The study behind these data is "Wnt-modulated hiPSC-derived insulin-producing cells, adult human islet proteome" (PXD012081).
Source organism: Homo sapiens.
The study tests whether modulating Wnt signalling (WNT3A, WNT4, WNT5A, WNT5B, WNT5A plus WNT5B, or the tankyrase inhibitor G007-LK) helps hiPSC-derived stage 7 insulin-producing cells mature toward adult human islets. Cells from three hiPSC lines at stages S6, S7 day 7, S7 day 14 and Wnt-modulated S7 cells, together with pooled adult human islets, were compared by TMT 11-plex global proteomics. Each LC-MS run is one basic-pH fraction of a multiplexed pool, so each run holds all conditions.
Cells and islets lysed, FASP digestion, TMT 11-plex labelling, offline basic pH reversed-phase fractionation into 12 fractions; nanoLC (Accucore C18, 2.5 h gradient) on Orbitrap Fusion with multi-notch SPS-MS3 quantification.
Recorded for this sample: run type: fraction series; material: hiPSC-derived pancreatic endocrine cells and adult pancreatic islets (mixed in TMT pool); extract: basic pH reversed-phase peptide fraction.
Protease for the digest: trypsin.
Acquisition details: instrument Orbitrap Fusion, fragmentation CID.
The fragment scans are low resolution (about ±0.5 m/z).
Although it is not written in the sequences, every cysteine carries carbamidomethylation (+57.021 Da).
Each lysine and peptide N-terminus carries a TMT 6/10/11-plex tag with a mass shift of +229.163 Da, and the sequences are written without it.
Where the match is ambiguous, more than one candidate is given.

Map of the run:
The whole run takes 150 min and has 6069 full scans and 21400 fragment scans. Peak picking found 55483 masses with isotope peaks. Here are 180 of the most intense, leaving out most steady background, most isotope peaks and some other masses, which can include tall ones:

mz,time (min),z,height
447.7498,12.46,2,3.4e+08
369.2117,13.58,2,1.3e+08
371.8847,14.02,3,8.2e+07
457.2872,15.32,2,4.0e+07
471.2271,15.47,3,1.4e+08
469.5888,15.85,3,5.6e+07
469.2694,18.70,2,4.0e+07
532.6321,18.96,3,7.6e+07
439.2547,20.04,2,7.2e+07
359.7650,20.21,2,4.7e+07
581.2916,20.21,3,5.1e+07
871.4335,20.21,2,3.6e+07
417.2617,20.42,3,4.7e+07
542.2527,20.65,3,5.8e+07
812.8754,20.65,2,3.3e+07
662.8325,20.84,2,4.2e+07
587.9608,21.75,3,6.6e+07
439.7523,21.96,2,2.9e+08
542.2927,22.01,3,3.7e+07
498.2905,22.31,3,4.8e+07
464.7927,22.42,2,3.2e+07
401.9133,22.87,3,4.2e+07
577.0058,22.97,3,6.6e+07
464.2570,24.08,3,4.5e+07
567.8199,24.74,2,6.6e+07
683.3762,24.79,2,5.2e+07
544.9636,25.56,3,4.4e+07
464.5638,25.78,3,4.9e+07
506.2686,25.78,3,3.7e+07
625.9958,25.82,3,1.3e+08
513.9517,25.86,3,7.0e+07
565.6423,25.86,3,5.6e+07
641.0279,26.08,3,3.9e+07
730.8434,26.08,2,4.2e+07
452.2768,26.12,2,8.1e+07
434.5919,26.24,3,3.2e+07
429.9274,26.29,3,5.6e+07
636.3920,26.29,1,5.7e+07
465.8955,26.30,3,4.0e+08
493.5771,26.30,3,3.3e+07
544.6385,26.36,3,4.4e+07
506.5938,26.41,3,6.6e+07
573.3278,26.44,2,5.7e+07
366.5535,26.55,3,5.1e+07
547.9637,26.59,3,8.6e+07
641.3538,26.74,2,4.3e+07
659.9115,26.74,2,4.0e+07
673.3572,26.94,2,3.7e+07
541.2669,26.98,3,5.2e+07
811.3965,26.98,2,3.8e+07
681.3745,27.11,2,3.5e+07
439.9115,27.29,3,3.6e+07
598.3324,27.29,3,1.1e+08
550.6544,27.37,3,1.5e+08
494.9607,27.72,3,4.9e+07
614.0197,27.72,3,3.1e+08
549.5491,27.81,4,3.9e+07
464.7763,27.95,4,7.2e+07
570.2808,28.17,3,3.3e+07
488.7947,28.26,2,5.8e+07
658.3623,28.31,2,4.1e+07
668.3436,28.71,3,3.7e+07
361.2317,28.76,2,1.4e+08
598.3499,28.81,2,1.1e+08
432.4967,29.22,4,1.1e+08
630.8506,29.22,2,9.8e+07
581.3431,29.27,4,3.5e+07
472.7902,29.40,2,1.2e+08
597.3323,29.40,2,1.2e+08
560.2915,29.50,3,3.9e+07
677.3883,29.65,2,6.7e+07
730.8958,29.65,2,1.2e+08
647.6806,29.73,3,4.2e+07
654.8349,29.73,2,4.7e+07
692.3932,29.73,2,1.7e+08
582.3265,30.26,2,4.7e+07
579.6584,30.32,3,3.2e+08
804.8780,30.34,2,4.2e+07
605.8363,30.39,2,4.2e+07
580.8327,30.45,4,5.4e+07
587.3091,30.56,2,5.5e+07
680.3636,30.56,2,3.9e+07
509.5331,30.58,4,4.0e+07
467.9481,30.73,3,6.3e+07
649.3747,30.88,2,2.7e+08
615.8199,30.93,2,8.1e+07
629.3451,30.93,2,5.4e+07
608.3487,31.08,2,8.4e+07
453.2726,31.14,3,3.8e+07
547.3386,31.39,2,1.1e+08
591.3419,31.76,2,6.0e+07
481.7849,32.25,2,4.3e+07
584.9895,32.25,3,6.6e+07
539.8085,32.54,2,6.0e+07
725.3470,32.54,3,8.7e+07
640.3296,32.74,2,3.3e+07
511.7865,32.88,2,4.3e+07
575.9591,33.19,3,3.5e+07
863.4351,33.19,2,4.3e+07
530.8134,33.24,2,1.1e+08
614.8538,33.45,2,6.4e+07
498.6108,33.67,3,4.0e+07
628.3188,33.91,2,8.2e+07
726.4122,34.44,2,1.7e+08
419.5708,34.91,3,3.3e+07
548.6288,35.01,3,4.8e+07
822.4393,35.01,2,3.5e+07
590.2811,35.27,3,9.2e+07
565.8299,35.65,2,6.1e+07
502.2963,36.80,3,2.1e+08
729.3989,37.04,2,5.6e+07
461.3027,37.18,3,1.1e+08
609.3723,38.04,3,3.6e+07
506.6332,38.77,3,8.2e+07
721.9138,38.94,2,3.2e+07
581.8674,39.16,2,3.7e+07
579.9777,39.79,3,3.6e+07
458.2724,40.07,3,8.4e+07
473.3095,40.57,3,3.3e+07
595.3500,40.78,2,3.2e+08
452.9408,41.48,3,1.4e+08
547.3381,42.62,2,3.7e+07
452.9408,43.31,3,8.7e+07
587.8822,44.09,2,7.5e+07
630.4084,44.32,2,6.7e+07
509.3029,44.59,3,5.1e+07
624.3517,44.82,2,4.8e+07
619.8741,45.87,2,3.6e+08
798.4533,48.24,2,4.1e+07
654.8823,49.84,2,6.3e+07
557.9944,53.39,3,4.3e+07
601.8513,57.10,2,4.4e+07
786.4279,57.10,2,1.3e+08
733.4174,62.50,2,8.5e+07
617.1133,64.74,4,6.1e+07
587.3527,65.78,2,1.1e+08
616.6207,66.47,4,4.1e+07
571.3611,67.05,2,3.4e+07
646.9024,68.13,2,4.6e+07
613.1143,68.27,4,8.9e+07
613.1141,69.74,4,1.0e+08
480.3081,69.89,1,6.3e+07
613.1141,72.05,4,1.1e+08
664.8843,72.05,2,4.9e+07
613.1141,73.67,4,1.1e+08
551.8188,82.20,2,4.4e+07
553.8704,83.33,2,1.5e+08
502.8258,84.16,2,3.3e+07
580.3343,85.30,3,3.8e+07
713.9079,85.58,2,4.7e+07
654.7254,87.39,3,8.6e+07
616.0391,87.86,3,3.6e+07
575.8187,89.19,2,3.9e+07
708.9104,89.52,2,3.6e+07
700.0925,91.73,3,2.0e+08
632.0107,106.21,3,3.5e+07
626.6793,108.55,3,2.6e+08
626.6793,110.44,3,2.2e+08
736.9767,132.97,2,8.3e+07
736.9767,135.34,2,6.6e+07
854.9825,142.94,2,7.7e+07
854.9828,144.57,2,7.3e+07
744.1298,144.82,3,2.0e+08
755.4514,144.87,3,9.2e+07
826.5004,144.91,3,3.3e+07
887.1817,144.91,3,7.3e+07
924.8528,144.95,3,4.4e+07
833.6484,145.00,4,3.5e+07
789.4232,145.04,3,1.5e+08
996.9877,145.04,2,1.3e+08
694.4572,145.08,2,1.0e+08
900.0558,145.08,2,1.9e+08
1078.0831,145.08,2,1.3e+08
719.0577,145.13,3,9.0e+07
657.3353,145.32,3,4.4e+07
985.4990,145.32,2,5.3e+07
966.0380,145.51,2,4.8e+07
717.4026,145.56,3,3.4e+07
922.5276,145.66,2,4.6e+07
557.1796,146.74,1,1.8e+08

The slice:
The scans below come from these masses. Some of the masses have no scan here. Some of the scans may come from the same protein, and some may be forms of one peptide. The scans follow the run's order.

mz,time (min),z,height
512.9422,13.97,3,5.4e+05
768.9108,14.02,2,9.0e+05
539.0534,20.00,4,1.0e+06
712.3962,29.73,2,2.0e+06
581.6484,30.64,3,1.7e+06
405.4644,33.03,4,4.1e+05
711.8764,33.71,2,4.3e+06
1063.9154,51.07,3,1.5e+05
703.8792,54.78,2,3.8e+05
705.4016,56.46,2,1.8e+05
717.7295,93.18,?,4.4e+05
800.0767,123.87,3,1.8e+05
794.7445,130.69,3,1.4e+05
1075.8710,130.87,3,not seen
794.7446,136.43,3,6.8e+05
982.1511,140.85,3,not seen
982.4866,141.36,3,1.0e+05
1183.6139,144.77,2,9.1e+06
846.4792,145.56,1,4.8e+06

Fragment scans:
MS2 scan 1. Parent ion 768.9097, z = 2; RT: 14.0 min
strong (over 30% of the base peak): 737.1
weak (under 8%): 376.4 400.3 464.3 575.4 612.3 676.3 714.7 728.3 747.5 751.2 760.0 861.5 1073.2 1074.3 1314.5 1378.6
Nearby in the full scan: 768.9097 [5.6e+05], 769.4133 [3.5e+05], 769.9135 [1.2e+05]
Fragment ions: 376.4 y(1); 464.3 b(2); 575.4 y(3); 676.3 b(4); 747.5 y(5); 760.0 parent-18(2+); 861.5 y(6)
Likeliest peptide: SM(ox)PDNTAAQK [good, 90%]

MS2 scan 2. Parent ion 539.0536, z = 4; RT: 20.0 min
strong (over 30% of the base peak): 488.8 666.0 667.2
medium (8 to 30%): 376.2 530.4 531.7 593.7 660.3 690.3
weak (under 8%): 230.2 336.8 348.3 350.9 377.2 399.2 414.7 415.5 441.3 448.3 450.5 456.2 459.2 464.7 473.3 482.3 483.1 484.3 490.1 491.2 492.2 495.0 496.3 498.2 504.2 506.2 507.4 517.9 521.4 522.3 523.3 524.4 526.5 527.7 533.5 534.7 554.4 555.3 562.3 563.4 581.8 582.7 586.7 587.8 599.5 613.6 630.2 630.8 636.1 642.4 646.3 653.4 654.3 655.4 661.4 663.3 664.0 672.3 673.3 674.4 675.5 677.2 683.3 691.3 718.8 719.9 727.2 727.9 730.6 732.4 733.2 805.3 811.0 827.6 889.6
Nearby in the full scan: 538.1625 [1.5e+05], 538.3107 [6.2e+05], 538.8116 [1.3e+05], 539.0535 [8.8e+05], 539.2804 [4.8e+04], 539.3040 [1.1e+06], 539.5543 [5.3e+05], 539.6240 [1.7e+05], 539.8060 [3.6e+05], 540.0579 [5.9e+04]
Fragment ions: 376.2 y(1); 377.2 y(1) 13C; 488.8 b(8)(3+); 491.2 y(2); 492.2 y(2) 13C; 562.3 y(3); 563.4 y(3) 13C; 581.8 y(6)(2+); 593.7 b(11)(3+); 663.3 y(7)(2+); 666.0 b(7)-18(2+); 673.3 y(4)-17; 674.4 y(4)-17 13C; 690.3 y(4); 691.3 y(4) 13C; 732.4 b(8)(2+)
Likeliest peptide: RNAEQYKDQADK [firm, 99%]

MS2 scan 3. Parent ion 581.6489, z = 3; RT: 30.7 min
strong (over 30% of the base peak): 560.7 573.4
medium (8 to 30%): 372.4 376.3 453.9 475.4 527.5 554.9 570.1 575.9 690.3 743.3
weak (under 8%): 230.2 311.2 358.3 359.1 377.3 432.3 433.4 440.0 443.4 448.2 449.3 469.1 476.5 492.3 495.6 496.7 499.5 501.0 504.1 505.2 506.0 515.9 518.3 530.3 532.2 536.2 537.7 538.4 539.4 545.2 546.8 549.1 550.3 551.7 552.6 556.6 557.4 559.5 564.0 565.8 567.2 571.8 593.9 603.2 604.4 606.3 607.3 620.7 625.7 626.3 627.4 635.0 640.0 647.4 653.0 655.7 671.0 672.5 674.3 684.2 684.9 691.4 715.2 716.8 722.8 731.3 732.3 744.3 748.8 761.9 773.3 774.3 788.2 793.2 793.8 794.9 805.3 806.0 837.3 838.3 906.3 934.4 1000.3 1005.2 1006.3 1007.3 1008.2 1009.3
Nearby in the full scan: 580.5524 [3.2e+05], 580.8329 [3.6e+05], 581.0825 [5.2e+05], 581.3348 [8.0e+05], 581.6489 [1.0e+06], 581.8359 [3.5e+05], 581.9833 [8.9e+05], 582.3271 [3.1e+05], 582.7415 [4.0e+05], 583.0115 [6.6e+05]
Fragment ions: 358.3 y(1)-18; 372.4 b(4)(2+); 376.3 y(1); 377.3 y(1) 13C; 453.9 b(5)(2+); 475.4 y(2); 476.5 y(2) 13C; 501.0 y(6)(2+); 527.5 b(6)(2+); 560.7 y(7)-18(2+) or y(7)-17(2+); 575.9 parent-18(3+); 606.3 b(3); 607.3 b(3) 13C; 635.0 b(8)(2+); 690.3 y(4); 691.4 y(4) 13C; 743.3 b(4); 744.3 b(4) 13C; 837.3 y(5); 838.3 y(5) 13C
Likeliest peptide: VNYHYM(ox)SQVK [firm, 99%]

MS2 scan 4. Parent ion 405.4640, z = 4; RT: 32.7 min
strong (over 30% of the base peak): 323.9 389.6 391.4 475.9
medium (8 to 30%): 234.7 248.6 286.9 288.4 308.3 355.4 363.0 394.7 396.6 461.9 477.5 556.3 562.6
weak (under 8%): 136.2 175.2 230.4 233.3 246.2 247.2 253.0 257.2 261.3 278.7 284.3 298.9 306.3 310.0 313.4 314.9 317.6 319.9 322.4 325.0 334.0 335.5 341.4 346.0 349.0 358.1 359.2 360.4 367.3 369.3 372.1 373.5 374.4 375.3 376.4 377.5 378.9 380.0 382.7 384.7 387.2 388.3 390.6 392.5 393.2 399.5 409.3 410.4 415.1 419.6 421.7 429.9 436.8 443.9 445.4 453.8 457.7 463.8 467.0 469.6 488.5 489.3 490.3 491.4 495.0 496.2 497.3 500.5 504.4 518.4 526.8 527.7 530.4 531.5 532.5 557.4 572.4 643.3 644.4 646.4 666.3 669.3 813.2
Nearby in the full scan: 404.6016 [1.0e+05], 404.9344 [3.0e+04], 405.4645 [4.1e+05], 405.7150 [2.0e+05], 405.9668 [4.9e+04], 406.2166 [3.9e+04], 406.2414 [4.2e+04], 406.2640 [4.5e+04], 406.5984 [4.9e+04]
Fragment ions: 175.2 y(1); 248.6 b(2)(2+); 355.4 b(7)(3+); 359.2 b(1); 391.4 y(3)-18; 392.5 y(3)-18 13C; 409.3 y(3); 410.4 y(3) 13C; 475.9 b(6)(2+); 477.5 y(7)(2+); 496.2 b(2); 497.3 b(2) 13C; 526.8 y(8)(2+); 556.3 y(4); 557.4 y(4) 13C; 562.6 y(9)(2+)
Likeliest peptide: EHAVM(ox)HLFYAR [firm, 99%]

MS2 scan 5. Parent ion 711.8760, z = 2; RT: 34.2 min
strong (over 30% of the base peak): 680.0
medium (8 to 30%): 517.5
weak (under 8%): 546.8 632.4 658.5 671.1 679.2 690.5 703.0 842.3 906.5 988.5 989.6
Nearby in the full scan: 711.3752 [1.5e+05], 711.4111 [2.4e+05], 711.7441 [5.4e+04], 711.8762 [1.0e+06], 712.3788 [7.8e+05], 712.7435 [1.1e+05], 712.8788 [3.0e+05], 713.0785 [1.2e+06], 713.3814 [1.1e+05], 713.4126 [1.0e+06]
Fragment ions: 517.5 y(4); 703.0 parent-18(2+); 906.5 b(6)
Likeliest peptide: AM(ox)TLEDIQTR [tentative, 60%]; else none of these [tentative, 40%]

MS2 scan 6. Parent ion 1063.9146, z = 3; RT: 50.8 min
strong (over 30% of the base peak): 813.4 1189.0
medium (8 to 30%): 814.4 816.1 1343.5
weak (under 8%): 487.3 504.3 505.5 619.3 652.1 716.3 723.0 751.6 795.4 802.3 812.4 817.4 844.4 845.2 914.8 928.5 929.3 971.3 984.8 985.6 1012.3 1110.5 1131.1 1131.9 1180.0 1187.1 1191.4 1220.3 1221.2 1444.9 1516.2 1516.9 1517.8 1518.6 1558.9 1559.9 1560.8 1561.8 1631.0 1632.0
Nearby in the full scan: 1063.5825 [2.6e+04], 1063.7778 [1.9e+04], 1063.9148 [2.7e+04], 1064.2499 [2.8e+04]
Fragment ions: 504.3 y(2); 505.5 y(2) 13C; 619.3 y(3); 723.0 b(7)(2+); 813.4 y(5); 814.4 y(5) 13C; 816.1 b(9)(2+); 1131.1 b(15)(2+); 1187.1 y(18)(2+); 1189.0 b(16)(2+); 1343.5 b(19)(2+)
Likeliest peptide: KNDKEAAGEGPALYEDPPDQK via the M+1 peak [fair, 80%]; else KN(deam)DKEAAGEGPALYEDPPDQK [speculative, 15%]
A deamidated peptide is hard to tell from a heavier isotope of the unmodified one.

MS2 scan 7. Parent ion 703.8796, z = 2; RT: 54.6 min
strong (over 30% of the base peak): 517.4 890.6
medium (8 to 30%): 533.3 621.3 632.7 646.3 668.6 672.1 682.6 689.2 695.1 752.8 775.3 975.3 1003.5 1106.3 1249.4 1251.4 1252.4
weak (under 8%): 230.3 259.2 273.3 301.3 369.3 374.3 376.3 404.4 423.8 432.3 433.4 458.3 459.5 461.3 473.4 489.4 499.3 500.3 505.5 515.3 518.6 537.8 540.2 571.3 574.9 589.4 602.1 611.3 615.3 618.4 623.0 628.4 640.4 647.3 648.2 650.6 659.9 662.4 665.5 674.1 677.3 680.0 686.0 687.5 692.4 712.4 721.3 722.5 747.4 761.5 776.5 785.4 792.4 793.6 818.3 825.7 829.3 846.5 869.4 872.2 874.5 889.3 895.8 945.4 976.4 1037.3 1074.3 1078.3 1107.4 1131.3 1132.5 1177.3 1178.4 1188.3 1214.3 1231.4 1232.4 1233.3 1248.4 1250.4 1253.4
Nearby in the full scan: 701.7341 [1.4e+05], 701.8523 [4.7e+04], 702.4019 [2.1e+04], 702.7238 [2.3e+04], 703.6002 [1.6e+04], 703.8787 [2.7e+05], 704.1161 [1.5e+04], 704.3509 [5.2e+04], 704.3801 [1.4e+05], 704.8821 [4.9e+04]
Fragment ions: 259.2 y(2)-17; 273.3 a(1); 301.3 b(1); 432.3 b(2); 433.4 b(2) 13C; 500.3 y(4)-17; 517.4 y(4); 518.6 y(4) 13C; 533.3 b(3); 628.4 b(4)-18; 646.3 b(4); 647.3 b(4) 13C; 695.1 parent-18(2+); 747.4 a(5); 761.5 y(6); 775.3 b(5); 776.5 b(5) 13C; 874.5 y(7); 890.6 b(6); 975.3 y(8); 976.4 y(8) 13C; 1003.5 b(7)
Likeliest peptide: AMTLEDIQTR [firm, 99%]

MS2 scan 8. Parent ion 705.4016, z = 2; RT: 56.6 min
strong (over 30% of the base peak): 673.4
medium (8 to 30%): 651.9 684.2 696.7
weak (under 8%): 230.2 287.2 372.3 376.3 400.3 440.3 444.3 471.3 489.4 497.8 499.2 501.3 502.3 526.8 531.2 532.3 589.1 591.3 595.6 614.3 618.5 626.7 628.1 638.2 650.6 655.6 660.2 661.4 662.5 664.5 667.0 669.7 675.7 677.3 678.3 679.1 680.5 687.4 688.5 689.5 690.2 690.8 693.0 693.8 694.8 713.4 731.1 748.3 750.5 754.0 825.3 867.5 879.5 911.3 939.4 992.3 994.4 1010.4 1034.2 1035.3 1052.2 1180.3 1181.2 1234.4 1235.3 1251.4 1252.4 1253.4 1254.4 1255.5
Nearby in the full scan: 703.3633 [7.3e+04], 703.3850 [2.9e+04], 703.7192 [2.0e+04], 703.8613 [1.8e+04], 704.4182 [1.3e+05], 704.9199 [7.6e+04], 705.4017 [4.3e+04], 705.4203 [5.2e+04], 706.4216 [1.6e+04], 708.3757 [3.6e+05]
Fragment ions: 376.3 y(1); 440.3 y(5)(2+); 531.2 b(2); 660.2 b(3); 696.7 parent-18(2+); 750.5 y(4); 879.5 y(5)
Likeliest peptide: WDEAFRK [firm, 99%]

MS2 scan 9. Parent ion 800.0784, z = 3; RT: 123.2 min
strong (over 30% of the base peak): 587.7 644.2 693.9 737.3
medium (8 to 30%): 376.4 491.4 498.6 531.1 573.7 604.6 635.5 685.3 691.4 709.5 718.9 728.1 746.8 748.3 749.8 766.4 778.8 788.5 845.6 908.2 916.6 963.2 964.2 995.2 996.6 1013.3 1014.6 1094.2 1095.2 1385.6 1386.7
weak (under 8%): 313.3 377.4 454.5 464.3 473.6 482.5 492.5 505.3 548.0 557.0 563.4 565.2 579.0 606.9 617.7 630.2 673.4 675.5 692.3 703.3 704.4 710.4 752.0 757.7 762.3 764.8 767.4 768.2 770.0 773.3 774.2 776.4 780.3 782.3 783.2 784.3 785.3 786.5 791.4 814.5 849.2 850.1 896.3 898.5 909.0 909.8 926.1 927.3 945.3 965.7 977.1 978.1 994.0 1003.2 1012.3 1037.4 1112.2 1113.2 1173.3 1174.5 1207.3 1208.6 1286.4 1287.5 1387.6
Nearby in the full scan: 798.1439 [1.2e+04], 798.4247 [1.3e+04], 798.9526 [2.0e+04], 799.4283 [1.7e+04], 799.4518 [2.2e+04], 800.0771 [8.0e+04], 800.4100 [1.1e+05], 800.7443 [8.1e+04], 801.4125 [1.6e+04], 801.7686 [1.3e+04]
Fragment ions: 376.4 y(1); 464.3 b(2); 491.4 y(2); 492.5 y(2) 13C; 531.1 b(8)(2+); 587.7 b(9)(2+); 644.2 b(10)(2+); 691.4 y(3)-18; 693.9 b(11)(2+); 709.5 y(3) or y(10)-18(2+); 728.1 b(12)-18(2+); 737.3 b(12)(2+); 748.3 y(4)-18; 762.3 b(5); 766.4 y(4); 767.4 y(4) 13C; 845.6 b(14)(2+); 963.2 b(7); 964.2 b(7) 13C; 1013.3 y(6); 1385.6 b(11); 1386.7 b(11) 13C
Likeliest peptide: FSPNSSNPIIVSCGW(diox)DK [good, 90%]

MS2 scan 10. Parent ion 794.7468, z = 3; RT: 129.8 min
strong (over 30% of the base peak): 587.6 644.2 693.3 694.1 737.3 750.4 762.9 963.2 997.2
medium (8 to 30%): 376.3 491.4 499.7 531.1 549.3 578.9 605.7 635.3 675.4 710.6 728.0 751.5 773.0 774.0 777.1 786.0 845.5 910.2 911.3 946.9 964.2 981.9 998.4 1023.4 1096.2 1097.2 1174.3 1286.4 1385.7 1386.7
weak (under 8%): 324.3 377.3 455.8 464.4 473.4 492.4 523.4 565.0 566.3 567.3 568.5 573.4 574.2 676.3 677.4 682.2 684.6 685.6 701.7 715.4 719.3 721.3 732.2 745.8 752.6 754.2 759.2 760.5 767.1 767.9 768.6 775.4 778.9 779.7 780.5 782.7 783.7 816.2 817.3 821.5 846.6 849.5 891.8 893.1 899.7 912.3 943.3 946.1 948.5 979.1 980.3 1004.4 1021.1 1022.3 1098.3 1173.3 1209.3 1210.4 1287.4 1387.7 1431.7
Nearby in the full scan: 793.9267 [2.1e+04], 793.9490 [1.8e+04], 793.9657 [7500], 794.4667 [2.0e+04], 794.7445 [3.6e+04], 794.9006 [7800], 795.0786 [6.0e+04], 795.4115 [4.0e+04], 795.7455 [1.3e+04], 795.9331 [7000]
Relative to scan 9, this peptide measures about 15.99 Da lighter. Shared peaks include that scan's b(7), b(8)(2+), b(9)(2+), b(10)(2+), b(11), b(12)(2+), y(1) and y(2). Shifted by that mass: scan 9's y(4) to 750.4, y(6) to 997.2.
Fragment ions: 376.3 y(1); 464.4 b(2); 491.4 y(2); 492.4 y(2) 13C; 531.1 b(8)(2+); 587.6 b(9)(2+); 605.7 y(8)(2+); 644.2 b(10)(2+); 675.4 b(4); 693.3 y(3); 710.6 y(10)(2+); 728.0 b(12)-18(2+); 737.3 b(12)(2+); 750.4 y(4); 751.5 y(4) 13C; 845.5 b(14)(2+) or y(13)-18(2+); 849.5 b(6); 910.2 y(5); 946.9 b(15)(2+); 963.2 b(7); 964.2 b(7) 13C; 997.2 y(6); 1286.4 b(10); 1287.4 b(10) 13C; 1385.7 b(11)
Likeliest peptide: FSPNSSNPIIVSCGW(ox)DK [fair, 75%]; else none of these [speculative, 25%]

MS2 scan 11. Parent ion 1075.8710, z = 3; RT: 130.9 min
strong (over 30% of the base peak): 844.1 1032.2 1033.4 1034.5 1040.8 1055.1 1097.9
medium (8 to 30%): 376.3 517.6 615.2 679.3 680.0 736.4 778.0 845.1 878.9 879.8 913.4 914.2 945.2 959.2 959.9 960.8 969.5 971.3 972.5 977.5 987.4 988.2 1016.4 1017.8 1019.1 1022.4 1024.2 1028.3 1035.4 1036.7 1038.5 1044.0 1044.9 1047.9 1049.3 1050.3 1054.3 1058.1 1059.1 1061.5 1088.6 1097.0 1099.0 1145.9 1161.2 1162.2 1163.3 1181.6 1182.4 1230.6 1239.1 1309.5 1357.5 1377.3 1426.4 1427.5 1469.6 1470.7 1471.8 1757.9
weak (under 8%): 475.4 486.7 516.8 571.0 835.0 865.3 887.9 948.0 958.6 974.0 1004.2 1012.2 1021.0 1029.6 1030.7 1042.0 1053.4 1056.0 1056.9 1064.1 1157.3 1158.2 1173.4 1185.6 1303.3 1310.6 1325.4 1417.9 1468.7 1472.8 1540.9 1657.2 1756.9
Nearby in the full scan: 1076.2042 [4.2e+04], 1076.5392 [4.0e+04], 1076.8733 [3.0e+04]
Fragment ions: 376.3 y(1); 475.4 y(2); 486.7 b(6)(2+); 516.8 y(7)(2+); 680.0 b(10)(2+); 736.4 b(11)(2+); 778.0 b(12)-18(2+); 835.0 b(13)-18(2+); 844.1 b(13)(2+); 879.8 b(14)(2+); 959.9 b(15)(2+); 1033.4 b(16)(2+); 1088.6 b(17)-18(2+); 1097.9 b(17)(2+); 1145.9 b(18)(2+); 1181.6 b(19)(2+); 1468.7 y(10); 1471.8 b(11); 1472.8 b(11) 13C; 1757.9 b(14)
Likeliest peptide: AYHEQ(deam)LSVAEITNACFEPANQM(ox)VK [tentative, 60%]; else AYHEQLSVAEITN(deam)ACFEPANQM(ox)VK [speculative, 15%]; else AYHEQLSVAEITNACFEPAN(deam)QM(ox)VK [speculative, 10%]; else none of these [speculative, 15%]
Same sequence; the site is what is uncertain.

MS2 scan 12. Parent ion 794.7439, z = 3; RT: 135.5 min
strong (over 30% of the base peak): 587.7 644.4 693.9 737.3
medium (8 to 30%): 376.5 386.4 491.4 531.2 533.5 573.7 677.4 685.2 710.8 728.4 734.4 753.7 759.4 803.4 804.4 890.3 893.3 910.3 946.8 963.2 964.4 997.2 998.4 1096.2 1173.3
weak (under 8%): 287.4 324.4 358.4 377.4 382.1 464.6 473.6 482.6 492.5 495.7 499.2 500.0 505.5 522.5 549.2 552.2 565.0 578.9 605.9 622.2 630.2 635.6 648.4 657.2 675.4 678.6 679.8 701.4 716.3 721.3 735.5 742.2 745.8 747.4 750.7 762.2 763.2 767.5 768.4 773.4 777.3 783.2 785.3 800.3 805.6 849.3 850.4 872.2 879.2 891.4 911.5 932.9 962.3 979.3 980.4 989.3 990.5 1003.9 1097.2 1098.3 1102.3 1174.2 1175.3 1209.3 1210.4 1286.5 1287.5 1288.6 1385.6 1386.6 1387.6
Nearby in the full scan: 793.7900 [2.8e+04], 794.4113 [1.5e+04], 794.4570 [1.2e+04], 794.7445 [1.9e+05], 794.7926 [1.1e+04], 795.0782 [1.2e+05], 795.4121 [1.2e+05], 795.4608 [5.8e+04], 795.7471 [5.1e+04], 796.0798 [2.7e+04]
Relative to scan 9, this peptide measures about 16.00 Da lighter. Shared peaks include scan 9's b(5), b(7), b(8)(2+), b(9)(2+), b(11), b(11)(2+) and b(12)(2+). Moved by the same mass: scan 9's y(6) to 997.2.
Fragment ions: 531.2 b(8)(2+); 587.7 b(9)(2+); 657.2 b(4)-18; 693.9 b(11)(2+); 710.8 y(10)(2+); 737.3 b(12)(2+); 762.2 b(5); 849.3 b(6); 850.4 b(6) 13C; 893.3 y(5)-17; 910.3 y(5); 911.5 y(14)(2+); 946.8 b(15)(2+); 963.2 b(7); 997.2 y(6); 1096.2 y(7); 1097.2 y(7) 13C; 1173.3 b(9); 1174.2 b(9) 13C; 1209.3 y(8); 1210.4 y(8) 13C; 1286.5 b(10); 1287.5 b(10) 13C; 1385.6 b(11); 1386.6 b(11) 13C
Likeliest peptide: FSPNSSNPIIVSCGW(ox)DK [tentative, 55%]; else none of these [tentative, 45%]

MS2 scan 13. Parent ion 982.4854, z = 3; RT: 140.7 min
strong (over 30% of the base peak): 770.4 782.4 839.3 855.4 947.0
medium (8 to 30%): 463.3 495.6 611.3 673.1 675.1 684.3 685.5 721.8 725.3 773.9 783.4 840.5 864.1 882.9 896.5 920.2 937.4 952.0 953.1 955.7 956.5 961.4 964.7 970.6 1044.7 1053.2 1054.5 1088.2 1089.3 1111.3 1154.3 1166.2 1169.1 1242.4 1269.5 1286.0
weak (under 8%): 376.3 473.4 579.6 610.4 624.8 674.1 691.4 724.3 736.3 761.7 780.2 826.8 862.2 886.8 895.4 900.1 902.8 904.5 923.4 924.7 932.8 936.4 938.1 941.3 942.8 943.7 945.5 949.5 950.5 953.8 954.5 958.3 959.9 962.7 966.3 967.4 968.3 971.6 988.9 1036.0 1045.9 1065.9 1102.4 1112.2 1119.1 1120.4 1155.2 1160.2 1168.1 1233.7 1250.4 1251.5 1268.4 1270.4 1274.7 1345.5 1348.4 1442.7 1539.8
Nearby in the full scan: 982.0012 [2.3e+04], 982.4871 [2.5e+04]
Fragment ions: 376.3 y(1); 463.3 y(2); 495.6 b(6)(2+); 610.4 y(3); 611.3 b(3); 724.3 y(4); 725.3 b(10)(2+); 782.4 b(11)(2+); 839.3 y(5); 896.5 b(13)(2+); 947.0 b(14)(2+); 1054.5 b(16)(2+); 1168.1 y(18)(2+); 1242.4 b(19)(2+); 1269.5 y(9); 1270.4 y(9) 13C
Likeliest peptide: EHDSYQVCVTDLN(deam)TTLDNFSK [tentative, 40%]; else EHDSYQVCVTDLNTTLDNFSK via the M+1 peak [speculative, 25%]; else EHDSYQ(deam)VCVTDLNTTLDNFSK [speculative, 10%]; else EHDSYQVCVTDLNTTLDN(deam)FSK [speculative, 10%]; else none of these [speculative, 15%]

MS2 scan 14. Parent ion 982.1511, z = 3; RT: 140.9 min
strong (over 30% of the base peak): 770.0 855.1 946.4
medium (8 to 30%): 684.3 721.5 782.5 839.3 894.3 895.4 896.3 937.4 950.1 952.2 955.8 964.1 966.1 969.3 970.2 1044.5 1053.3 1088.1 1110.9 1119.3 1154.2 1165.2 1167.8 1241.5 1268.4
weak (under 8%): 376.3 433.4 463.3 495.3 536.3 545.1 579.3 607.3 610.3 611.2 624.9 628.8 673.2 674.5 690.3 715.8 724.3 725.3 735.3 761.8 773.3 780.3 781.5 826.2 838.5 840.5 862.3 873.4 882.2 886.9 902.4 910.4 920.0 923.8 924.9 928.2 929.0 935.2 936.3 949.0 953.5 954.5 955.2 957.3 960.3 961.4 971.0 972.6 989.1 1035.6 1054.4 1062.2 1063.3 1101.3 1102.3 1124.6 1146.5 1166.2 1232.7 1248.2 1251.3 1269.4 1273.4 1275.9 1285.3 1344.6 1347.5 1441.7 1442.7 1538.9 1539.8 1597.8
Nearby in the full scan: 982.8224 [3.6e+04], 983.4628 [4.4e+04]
Fragment ions: 610.3 y(3); 611.2 b(3); 724.3 y(4); 725.3 y(4) 13C; 782.5 b(11)(2+); 839.3 y(5); 896.3 b(13)(2+); 935.2 y(6)-17; 936.3 y(6)-17 13C; 937.4 b(14)-18(2+); 946.4 b(14)(2+); 952.2 y(6); 969.3 y(15)-18(2+); 1044.5 b(16)-18(2+); 1053.3 y(7); 1054.4 y(7) 13C; 1088.1 b(7); 1110.9 b(17)(2+); 1167.8 b(18)(2+) or y(18)(2+); 1241.5 b(19)(2+); 1248.2 b(8); 1268.4 y(9); 1269.4 y(9) 13C; 1347.5 b(9)
Likeliest peptide: EHDSYQVCVTDLNTTLDNFSK [firm, 99%]

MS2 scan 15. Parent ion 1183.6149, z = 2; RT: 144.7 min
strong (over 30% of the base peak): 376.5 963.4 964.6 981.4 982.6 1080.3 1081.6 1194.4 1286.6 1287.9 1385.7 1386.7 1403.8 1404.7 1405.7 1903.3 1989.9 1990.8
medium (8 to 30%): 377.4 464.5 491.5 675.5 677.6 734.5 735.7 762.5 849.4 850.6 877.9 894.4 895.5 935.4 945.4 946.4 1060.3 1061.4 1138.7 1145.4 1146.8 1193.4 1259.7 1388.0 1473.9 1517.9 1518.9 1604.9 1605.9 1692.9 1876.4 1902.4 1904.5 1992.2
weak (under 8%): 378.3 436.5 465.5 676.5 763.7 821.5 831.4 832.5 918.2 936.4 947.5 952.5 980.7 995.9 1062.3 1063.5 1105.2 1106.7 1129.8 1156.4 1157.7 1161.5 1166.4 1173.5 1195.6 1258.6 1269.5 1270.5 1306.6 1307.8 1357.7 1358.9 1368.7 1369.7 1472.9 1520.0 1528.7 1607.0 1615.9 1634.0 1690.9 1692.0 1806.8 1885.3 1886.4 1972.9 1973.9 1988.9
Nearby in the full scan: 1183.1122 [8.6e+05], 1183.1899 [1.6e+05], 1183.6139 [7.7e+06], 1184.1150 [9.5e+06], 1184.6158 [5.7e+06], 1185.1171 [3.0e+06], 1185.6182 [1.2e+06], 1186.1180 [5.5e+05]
Compared with scan 9, the neutral mass is about 32.00 Da lighter. Recurring here: that scan's b(2), b(5), b(7), b(11), y(1) and y(2). Shifted by that mass: scan 9's y(4) to 734.5, y(6) to 981.4.
Fragment ions: 376.5 y(1); 464.5 b(2); 465.5 b(2) 13C; 491.5 y(2); 675.5 b(4); 676.5 b(4) 13C; 677.6 y(3); 734.5 y(4); 762.5 b(5); 763.7 b(5) 13C; 821.5 a(6); 831.4 b(6)-18; 849.4 b(6); 894.4 y(5); 895.5 y(5) 13C; 935.4 a(7); 945.4 b(7)-18; 946.4 b(7)-17; 947.5 b(7)-17 13C; 963.4 b(7); 964.6 b(7) 13C; 981.4 y(6); 1060.3 b(8); 1080.3 y(7); 1173.5 b(9); 1193.4 y(8); 1269.5 b(10)-17; 1270.5 b(10)-17 13C; 1286.6 b(10); 1306.6 y(9); 1357.7 a(11); 1368.7 b(11)-17; 1369.7 b(11)-17 13C; 1385.7 b(11); 1403.8 y(10); 1472.9 b(12); 1517.9 y(11); 1604.9 y(12); 1615.9 b(13)-17; 1692.0 y(13); 1989.9 y(16); 1990.8 b(16)
Likeliest peptide: FSPNSSNPIIVSCGWDK [firm, 99%]

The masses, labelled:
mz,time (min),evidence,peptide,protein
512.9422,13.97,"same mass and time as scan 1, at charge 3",SM(ox)PDNTAAQK,MYH9 (or a close relative)
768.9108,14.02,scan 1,SM(ox)PDNTAAQK,MYH9 (or a close relative)
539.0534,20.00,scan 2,RNAEQYKDQADK,MYH9
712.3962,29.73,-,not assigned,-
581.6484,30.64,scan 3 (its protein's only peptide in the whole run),VNYHYM(ox)SQVK,BIRC6 (rests on one peptide)
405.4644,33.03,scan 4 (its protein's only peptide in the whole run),EHAVM(ox)HLFYAR,LARS2 (rests on one peptide)
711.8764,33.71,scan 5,AM(ox)TLEDIQTR (uncertain),"PTPN13, if the peptide is right"
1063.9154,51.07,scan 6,KNDKEAAGEGPALYEDPPDQK via the M+1 peak (uncertain),APEX1
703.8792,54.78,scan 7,AMTLEDIQTR,PTPN13
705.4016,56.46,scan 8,WDEAFRK,APEX1
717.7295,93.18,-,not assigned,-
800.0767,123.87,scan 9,FSPNSSNPIIVSCGW(diox)DK,RACK1
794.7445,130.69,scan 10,FSPNSSNPIIVSCGW(ox)DK (uncertain),"RACK1, if the peptide is right"
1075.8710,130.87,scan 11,AYHEQ(deam)LSVAEITNACFEPANQM(ox)VK (site uncertain),TUBA1A (or a close relative)
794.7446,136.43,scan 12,FSPNSSNPIIVSCGW(ox)DK (uncertain),"RACK1, if the peptide is right"
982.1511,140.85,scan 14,EHDSYQVCVTDLNTTLDNFSK,SYNE2
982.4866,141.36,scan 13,EHDSYQVCVTDLN(deam)TTLDNFSK (modification uncertain),SYNE2
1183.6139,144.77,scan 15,FSPNSSNPIIVSCGWDK,RACK1
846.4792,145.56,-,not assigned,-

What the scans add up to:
- Scans 1 and 2: 2 peptides of Myosin-9 (MYH9, P35579). These scans cover residues 364-373 and 1856-1867 of its 1960 residues. 1 of the peptides could also come from a close relative.
- Scans 6 and 8: 2 peptides of DNA repair nuclease/redox regulator APEX1 (APEX1, P27695). These scans cover residues 32-52 and 188-194 of its 318 residues.